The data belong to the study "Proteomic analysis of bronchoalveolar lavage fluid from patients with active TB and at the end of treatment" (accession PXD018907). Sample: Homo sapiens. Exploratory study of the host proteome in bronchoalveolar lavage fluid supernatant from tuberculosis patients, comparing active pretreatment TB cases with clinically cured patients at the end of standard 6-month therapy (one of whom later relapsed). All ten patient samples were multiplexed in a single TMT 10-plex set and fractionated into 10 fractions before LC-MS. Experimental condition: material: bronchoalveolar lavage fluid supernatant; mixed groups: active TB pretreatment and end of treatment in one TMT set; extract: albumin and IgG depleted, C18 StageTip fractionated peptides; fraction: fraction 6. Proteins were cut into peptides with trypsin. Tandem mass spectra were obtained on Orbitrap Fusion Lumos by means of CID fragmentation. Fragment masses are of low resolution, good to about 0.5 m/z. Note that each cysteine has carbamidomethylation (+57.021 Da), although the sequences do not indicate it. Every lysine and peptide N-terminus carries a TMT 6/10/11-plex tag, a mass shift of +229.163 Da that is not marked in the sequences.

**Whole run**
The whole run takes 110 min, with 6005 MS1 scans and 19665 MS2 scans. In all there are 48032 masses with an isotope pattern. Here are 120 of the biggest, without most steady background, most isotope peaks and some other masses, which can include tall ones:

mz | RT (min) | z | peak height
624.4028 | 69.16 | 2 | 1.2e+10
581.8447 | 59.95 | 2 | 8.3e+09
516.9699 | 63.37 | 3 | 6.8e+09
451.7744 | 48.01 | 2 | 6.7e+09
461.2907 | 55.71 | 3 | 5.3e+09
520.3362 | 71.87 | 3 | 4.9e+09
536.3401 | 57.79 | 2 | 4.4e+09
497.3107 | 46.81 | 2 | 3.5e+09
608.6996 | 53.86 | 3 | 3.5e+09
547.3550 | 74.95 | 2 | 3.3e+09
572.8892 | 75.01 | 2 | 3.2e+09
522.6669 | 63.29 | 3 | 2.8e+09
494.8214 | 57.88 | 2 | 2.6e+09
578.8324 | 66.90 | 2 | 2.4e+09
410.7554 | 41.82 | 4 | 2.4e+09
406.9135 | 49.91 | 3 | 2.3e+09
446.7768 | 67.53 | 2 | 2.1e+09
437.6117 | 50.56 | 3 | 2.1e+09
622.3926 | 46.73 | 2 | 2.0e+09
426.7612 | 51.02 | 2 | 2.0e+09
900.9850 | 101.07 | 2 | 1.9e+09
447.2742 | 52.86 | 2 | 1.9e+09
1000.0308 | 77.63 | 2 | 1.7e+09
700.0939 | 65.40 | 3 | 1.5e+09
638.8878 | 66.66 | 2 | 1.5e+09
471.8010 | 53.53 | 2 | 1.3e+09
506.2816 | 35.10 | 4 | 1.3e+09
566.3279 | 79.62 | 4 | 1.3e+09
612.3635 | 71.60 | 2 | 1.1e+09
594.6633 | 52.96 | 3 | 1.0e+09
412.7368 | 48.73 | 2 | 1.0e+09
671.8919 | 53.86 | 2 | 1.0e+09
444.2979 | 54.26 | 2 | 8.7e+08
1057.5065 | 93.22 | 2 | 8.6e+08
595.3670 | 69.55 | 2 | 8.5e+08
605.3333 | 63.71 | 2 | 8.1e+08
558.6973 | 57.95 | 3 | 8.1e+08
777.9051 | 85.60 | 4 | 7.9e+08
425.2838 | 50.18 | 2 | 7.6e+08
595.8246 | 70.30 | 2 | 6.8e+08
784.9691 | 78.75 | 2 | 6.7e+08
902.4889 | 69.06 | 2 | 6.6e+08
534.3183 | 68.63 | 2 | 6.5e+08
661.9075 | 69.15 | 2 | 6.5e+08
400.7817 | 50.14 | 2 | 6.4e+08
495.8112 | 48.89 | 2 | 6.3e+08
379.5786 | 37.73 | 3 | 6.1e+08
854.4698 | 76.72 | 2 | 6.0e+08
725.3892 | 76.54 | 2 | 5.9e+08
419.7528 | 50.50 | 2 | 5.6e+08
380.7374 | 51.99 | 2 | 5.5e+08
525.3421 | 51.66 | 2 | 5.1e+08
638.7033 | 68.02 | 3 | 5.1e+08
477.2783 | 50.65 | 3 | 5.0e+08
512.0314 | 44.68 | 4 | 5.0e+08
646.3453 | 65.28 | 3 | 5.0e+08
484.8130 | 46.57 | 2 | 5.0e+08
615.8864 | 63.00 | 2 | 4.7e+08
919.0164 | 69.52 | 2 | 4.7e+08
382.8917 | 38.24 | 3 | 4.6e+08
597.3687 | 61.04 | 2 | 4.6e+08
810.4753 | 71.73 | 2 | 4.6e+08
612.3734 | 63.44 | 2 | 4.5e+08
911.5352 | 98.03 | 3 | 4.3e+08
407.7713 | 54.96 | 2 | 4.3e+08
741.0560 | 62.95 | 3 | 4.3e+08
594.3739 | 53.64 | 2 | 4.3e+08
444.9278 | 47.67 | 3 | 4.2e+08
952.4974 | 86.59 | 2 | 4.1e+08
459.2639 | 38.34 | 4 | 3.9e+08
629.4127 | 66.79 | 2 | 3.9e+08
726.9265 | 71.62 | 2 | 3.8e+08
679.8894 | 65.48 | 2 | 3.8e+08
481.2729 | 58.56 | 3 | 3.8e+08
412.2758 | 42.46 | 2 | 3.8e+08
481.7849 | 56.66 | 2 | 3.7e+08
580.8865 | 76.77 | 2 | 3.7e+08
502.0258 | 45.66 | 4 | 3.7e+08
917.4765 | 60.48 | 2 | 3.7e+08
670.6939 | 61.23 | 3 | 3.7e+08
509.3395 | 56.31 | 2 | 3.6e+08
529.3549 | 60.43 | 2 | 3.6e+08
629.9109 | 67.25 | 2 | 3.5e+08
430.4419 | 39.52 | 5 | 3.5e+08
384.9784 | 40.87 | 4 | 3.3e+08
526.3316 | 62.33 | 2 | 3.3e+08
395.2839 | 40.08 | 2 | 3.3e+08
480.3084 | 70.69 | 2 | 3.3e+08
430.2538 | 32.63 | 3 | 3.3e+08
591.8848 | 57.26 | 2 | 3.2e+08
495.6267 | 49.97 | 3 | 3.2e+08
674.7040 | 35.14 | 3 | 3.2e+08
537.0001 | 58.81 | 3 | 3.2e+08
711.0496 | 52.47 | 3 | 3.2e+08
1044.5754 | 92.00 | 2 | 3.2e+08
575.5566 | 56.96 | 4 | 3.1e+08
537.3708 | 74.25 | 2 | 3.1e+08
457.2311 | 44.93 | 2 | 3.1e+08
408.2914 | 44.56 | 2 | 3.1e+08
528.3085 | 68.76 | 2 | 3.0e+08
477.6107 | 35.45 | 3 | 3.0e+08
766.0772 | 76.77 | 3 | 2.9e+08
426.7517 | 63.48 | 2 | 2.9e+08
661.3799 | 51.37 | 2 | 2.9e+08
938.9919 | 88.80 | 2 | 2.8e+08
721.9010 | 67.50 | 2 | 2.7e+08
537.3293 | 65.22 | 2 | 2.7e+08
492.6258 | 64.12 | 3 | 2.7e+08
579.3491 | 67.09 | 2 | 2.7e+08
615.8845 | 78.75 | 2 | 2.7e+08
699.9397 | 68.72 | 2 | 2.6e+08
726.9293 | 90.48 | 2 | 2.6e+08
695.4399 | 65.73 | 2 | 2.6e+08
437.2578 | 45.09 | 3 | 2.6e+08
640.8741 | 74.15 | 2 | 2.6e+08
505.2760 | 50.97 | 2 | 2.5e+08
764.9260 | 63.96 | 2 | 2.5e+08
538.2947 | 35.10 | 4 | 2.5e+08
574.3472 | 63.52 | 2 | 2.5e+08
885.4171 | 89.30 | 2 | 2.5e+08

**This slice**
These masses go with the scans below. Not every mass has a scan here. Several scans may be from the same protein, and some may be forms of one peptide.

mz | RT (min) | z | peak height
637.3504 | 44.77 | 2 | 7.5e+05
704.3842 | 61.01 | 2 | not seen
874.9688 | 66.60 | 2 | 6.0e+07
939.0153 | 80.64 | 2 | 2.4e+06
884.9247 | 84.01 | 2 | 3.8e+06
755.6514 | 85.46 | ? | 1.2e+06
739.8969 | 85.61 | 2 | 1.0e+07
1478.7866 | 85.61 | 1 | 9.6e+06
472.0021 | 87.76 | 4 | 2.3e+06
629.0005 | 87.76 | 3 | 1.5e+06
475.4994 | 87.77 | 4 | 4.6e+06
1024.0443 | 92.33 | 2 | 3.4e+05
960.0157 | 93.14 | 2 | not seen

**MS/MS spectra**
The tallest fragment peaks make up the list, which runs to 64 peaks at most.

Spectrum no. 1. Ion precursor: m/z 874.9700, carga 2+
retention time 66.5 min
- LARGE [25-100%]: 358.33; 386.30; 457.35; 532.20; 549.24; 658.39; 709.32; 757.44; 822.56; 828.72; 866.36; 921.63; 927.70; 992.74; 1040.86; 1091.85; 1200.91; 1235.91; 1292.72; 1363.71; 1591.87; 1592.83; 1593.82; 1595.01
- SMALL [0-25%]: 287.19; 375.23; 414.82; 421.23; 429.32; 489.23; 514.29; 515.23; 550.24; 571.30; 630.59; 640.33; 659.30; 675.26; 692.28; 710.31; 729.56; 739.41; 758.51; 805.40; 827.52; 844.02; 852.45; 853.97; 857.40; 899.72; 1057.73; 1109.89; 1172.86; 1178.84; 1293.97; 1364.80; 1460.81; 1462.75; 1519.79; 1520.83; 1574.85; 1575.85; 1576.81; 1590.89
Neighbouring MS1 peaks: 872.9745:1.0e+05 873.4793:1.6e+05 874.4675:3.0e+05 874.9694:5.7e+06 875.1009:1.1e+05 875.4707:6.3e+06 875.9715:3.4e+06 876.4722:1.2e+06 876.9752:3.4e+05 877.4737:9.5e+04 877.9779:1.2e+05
Ions assigned:
287.19: b1+
358.33: a2+
386.30: b2+
429.32: a3+
457.35: b3+
514.29: b4+
549.24: y4+
550.24: y4+ isotope
571.30: b5+
630.59: a6+
640.33: b6-H2O+
658.39: b6+
659.30: b6+ isotope
692.28: y5-NH3+
709.32: y5+
710.31: y5+ isotope
729.56: a7+
739.41: b7-H2O+
757.44: b7+
758.51: b7+ isotope
805.40: y6-NH3+
822.56: y6+
828.72: b8+
866.36: parent-H2O++
899.72: a9+
921.63: y7+
927.70: b9+
992.74: y8+
1040.86: b10+
1091.85: y9+
1172.86: a11+
1178.84: y10+
1200.91: b11+
1235.91: y11+
1292.72: y12+
1363.71: y13+
1364.80: y13+ isotope
1460.81: b13+
1462.75: y14+
1574.85: b14+
1575.85: b14+ isotope
First choice: GVAGGSVAVLCPYNR
Chance of being right: 99%

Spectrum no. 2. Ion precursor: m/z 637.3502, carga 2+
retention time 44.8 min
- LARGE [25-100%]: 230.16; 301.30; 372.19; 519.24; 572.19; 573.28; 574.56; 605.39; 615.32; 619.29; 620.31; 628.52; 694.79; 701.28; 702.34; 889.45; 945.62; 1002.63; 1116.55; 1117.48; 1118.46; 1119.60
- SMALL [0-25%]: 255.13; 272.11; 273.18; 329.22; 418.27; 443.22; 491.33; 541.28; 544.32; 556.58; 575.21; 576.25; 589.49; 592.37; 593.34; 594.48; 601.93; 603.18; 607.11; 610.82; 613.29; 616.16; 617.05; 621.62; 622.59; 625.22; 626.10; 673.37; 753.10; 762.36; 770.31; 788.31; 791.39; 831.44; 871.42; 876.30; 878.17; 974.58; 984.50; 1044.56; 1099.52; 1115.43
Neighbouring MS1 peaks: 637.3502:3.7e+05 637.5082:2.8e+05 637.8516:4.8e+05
Ions assigned:
255.13: y2-NH3+
272.11: y2+
301.30: a1+
329.22: b1+
443.22: b2+
544.32: a3+
572.19: b3+
573.28: y5+
628.52: parent-H2O++
701.28: b4+
702.34: y6+
770.31: b5-H2O+
788.31: b5+
831.44: y7+
871.42: b6-H2O+
889.45: b6+
945.62: y8+
984.50: b7-H2O+
1002.63: b7+
1099.52: b8+
First choice: VNEESTIPR
Chance of being right: 99%

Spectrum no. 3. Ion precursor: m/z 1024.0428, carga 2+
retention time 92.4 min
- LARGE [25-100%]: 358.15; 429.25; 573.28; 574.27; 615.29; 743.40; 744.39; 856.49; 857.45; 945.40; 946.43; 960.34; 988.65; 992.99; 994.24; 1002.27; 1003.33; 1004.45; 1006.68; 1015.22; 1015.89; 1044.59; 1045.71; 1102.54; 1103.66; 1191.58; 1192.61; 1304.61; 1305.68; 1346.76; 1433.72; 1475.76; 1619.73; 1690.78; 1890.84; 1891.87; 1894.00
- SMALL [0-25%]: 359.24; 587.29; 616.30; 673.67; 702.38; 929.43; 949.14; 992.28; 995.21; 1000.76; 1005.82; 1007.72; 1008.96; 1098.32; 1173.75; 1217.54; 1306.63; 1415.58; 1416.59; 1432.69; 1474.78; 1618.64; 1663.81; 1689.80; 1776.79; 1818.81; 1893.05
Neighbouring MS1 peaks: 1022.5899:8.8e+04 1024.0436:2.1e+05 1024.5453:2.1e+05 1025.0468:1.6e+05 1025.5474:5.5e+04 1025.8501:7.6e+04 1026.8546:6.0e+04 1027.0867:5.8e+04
Relative to scan 2, the neutral mass is about 773.39 Da heavier. Recurring here: scan 2's y5+, y6+ and y8+. Moved by the same mass: scan 2's b1+ to 1102.54 (b7+ here), b4+ to 1474.78 (b10+ here).
Ions assigned:
358.15: b1+
359.24: b1+ isotope
429.25: b2+
573.28: y5+
587.29: a3+
615.29: b3+
702.38: y6+
743.40: b4+
744.39: b4+ isotope
856.49: b5+
945.40: y8+
946.43: y8+ isotope
1015.22: parent-H2O++
1044.59: y9+
1045.71: y9+ isotope
1102.54: b7+
1191.58: y10+
1304.61: y11+
1415.58: y12-NH3+
1416.59: y12-NH3+ isotope
1432.69: y12+
1474.78: b10+
1618.64: y13+
1689.80: y14+
First choice: QAWQLFVNEESTIPR
Chance of being right: 99%

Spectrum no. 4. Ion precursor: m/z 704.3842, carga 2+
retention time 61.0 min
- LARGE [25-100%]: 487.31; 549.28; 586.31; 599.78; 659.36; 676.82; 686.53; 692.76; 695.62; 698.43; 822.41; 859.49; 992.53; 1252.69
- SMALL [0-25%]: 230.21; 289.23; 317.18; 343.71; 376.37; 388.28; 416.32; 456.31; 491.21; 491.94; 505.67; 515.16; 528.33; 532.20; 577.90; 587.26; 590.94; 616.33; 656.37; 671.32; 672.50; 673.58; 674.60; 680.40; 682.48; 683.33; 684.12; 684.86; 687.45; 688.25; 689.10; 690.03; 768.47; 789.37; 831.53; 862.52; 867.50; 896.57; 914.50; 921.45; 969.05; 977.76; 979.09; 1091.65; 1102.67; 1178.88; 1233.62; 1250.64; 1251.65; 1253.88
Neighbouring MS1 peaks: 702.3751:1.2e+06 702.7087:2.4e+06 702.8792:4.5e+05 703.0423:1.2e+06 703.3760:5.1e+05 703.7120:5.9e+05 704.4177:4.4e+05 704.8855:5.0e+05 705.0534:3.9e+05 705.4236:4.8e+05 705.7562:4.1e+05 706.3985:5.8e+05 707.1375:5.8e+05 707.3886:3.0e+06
Compared with scan 1, this peptide measures about 341.17 Da lighter. Recurring here: scan 1's y4+, y6+, y7+, y8+ and y9+. Moved by the same mass: that scan's b6+ to 317.18 (b1+ here), b7+ to 416.32 (b2+ here), b8+ to 487.31 (b3+ here), b9+ to 586.31 (b4+ here), b11+ to 859.49 (b6+ here).
Ions assigned:
317.18: b1+
388.28: a2+
416.32: b2+
487.31: b3+
532.20: y4-NH3+
549.28: y4+
586.31: b4+
587.26: b4+ isotope
695.62: parent-H2O++
822.41: y6+
831.53: a6+
859.49: b6+
921.45: y7+
992.53: y8+
1091.65: y9+
1102.67: b8-NH3+
1233.62: b9+
First choice: SVAVLCPYNR
Chance of being right: 99%

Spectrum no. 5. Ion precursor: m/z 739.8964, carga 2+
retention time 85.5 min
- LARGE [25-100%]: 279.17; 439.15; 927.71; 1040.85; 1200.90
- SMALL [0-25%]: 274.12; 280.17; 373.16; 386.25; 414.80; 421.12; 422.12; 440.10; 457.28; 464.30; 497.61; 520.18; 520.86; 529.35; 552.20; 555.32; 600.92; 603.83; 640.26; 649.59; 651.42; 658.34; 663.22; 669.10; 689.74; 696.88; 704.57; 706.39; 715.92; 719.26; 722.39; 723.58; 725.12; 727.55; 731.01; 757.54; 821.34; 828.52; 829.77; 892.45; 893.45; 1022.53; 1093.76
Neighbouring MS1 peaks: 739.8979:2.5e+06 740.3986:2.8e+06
Against scan 1, the neutral mass is about 270.15 Da lighter. The peaks in common include that scan's b7+, b8+, b9+, b10+ and b11+. Shifted by that mass: that scan's y4+ to 279.17 (y2+ here), y5+ to 439.15 (y3+ here), y6+ to 552.20 (y4+ here), y7+ to 651.42 (y5+ here), y8+ to 722.39 (y6+ here).
Ions assigned:
279.17: y2+
421.12: y3-H2O+
422.12: y3-H2O+ isotope
439.15: y3+
440.10: y3+ isotope
552.20: y4+
651.42: y5+
722.39: y6+
723.58: y6+ isotope
757.54: b7+
828.52: b8+
927.71: b9+
1040.85: b10+
1200.90: b11+
First choice: GVAGGSVAVLCPY
Chance of being right: 99%

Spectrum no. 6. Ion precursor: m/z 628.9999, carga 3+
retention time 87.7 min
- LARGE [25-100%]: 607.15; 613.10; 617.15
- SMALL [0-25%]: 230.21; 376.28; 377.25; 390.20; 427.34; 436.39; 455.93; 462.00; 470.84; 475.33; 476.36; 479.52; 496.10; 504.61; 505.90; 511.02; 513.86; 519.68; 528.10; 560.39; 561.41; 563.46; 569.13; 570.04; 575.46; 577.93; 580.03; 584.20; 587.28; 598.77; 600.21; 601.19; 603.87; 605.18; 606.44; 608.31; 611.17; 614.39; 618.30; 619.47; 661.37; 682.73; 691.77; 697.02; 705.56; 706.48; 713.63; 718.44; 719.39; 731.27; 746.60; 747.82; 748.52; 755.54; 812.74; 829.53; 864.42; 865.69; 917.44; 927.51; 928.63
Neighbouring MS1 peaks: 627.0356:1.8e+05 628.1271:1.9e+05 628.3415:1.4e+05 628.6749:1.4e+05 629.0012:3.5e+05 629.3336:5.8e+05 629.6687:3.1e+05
Ions assigned:
376.28: y1+
377.25: y1+ isotope
390.20: b1+
475.33: y2+
476.36: y2+ isotope
479.52: y6++
575.46: b8-H2O++
584.20: b8++
613.10: b9++
661.37: y3+
718.44: y4+
719.39: y4+ isotope
746.60: b11-H2O++
755.54: b11++
927.51: b6+
928.63: b6+ isotope
First choice: CPLLVDSEGWVK and an aluminium ion in place of three protons (+23.958 Da), position not fixed by the fragments
Chance of being right: 90%

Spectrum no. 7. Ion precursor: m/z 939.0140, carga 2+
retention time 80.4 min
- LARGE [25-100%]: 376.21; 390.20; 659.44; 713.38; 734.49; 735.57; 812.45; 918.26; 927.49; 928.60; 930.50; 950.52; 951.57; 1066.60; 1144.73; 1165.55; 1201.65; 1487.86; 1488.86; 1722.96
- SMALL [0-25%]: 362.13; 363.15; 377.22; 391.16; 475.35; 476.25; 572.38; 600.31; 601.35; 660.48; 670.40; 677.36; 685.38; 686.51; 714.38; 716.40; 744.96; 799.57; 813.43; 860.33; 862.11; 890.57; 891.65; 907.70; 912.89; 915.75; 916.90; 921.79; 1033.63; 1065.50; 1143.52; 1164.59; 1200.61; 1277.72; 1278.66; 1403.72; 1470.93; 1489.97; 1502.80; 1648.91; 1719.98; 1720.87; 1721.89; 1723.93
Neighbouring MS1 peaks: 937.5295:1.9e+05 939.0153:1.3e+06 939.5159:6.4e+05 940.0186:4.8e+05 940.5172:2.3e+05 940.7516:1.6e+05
Relative to scan 6, the neutral mass is about 7.96 Da lighter. The peaks in common include scan 6's b1+, b6+, y1+ and y2+.
Ions assigned:
362.13: a1+
376.21: y1+
377.22: y1+ isotope
390.20: b1+
391.16: b1+ isotope
475.35: y2+
572.38: a3+
600.31: b3+
601.35: b3+ isotope
659.44: y3-H2O+
660.48: y3-H2O+ isotope
677.36: y3+
685.38: a4+
713.38: b4+
716.40: y4-H2O+
734.49: y4+
812.45: b5+
927.49: b6+
950.52: y6+
1065.50: y7+
1143.52: b8+
1164.59: y8+
1200.61: b9+
1277.72: y9+
1487.86: y11+
First choice: CPLLVDSEGW[Oxidation]VK
Chance of being right: 75%

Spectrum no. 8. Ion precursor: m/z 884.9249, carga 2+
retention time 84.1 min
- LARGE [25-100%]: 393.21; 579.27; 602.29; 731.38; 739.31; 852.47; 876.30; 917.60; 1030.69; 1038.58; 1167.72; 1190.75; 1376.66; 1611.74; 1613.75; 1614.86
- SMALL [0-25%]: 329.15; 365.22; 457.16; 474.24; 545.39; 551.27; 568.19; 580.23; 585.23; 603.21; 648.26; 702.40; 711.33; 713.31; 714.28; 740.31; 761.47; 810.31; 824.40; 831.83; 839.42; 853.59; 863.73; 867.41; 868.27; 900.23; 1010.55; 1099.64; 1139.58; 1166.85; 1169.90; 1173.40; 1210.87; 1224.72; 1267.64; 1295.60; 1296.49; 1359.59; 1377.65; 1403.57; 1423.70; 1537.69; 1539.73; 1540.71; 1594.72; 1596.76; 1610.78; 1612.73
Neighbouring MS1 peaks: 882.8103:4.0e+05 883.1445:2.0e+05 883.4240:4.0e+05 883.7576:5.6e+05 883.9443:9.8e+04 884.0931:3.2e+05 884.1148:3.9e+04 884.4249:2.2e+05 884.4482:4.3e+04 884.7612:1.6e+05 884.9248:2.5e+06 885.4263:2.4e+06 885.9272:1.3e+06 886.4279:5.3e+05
Ions assigned:
329.15: y3-NH3+
365.22: a1+
393.21: b1+
457.16: y4-NH3+
474.24: y4+
545.39: y5+
551.27: a2+
579.27: b2+
580.23: b2+ isotope
585.23: y6-NH3+
602.29: y6+
603.21: y6+ isotope
711.33: a3+
713.31: y7-H2O+
731.38: y7+
739.31: b3+
740.31: b3+ isotope
824.40: a4+
852.47: b4+
853.59: b4+ isotope
876.30: parent-H2O++
917.60: y8+
1010.55: a5+
1030.69: y9+
1038.58: b5+
1139.58: a6+
1167.72: b6+
1173.40: y10-NH3+
1190.75: y10+
1224.72: b7+
1267.64: a8+
1295.60: b8+
1296.49: b8+ isotope
1359.59: y11-NH3+
1376.66: y11+
1377.65: y11+ isotope
1423.70: b9+
1537.69: b10+
1594.72: b11+
First choice: YWCLWEGAQNGR
Chance of being right: 99%

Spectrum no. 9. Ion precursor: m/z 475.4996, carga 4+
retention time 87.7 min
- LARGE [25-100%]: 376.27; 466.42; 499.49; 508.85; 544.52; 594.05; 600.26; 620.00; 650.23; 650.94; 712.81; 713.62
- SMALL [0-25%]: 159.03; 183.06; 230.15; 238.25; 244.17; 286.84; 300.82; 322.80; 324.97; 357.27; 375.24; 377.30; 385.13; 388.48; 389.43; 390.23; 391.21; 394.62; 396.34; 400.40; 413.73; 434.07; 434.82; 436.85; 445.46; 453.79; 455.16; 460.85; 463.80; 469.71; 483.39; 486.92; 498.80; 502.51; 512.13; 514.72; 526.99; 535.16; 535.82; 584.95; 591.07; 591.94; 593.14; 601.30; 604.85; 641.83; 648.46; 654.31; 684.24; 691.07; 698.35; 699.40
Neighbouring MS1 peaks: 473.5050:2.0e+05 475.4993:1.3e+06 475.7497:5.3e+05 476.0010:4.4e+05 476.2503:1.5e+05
Compared with scan 6, the neutral mass is about 13.99 Da heavier. Recurring here: scan 6's b1+ and y1+. Moved by the same mass, divided by the ion's charge: scan 6's b9++ to 620.00.
Ions assigned:
159.03: immonium W
238.25: y2++
244.17: b2++
300.82: b3++
376.27: y1+
377.30: y1+ isotope
390.23: b1+
391.21: b1+ isotope
544.52: y7++
584.95: y8-H2O++
594.05: y8++
600.26: b3+
601.30: b3+ isotope
620.00: b9++
650.23: y9++
712.81: b10++
First choice: CPLLVDSEGWVK + a calcium ion in place of two protons (+37.947 Da) (site open)
Chance of being right: 90%

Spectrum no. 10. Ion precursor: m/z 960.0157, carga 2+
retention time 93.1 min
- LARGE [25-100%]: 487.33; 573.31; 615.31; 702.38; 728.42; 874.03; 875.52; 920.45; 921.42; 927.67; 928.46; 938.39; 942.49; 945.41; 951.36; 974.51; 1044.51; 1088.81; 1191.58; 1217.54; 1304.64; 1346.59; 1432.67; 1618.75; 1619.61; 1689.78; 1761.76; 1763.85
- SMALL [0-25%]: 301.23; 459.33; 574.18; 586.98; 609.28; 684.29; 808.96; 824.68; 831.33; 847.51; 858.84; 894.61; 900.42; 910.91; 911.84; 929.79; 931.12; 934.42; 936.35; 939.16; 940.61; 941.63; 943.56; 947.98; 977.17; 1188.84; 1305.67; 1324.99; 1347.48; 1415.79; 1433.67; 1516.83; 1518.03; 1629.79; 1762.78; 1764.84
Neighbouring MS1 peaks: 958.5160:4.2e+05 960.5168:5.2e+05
Against scan 3, the neutral mass is about 128.05 Da lighter. The peaks in common include scan 3's y5+, y6+, y8+, y9+, y10+, y11+, y12+ and y13+. Shifted by that mass: that scan's b2+ to 301.23 (b1+ here), b3+ to 487.33 (b2+ here), b4+ to 615.31 (b3+ here), b5+ to 728.42 (b4+ here), b7+ to 974.51 (b6+ here).
Ions assigned:
301.23: b1+
459.33: a2+
487.33: b2+
573.31: y5+
574.18: y5+ isotope
615.31: b3+
684.29: y6-H2O+
702.38: y6+
728.42: b4+
831.33: y7+
847.51: a5+
875.52: b5+
945.41: y8+
951.36: parent-H2O++
974.51: b6+
1044.51: y9+
1191.58: y10+
1217.54: b8+
1304.64: y11+
1305.67: y11+ isotope
1346.59: b9+
1347.48: b9+ isotope
1415.79: b10-H2O+ or y12-NH3+
1432.67: y12+
1516.83: b11-H2O+
1618.75: y13+
1619.61: y13+ isotope
1629.79: b12-H2O+
First choice: AWQLFVNEESTIPR
Chance of being right: 99%

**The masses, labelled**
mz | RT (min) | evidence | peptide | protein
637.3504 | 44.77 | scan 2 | VNEESTIPR | PIGR
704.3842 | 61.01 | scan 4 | SVAVLCPYNR | PIGR
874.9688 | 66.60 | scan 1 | GVAGGSVAVLCPYNR | PIGR
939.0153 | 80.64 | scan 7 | CPLLVDSEGW[Oxidation]VK (uncertain) | PIGR, if the peptide is right
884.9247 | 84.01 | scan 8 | YWCLWEGAQNGR | PIGR
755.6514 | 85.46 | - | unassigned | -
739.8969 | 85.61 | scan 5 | GVAGGSVAVLCPY | PIGR
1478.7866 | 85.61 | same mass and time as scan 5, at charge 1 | GVAGGSVAVLCPY | PIGR
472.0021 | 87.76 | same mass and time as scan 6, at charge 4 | CPLLVDSEGWVK plus an aluminium ion in place of three protons (+23.958 Da), site not determined | PIGR
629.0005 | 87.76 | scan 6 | CPLLVDSEGWVK, carrying an aluminium ion in place of three protons (+23.958 Da) at an undetermined site | PIGR
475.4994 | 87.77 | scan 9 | CPLLVDSEGWVK and a calcium ion in place of two protons (+37.947 Da), position not fixed by the fragments | PIGR
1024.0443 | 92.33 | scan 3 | QAWQLFVNEESTIPR | PIGR
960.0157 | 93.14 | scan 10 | AWQLFVNEESTIPR | PIGR

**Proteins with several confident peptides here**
- Scans 1, 2, 3, 4, 5, 6, 8, 9 and 10: 8 peptides of Polymeric immunoglobulin receptor (PIGR, P01833). These scans cover residues 340-354, 361-375 and 383-406 of its 764 residues. Scan 7 may belong here too.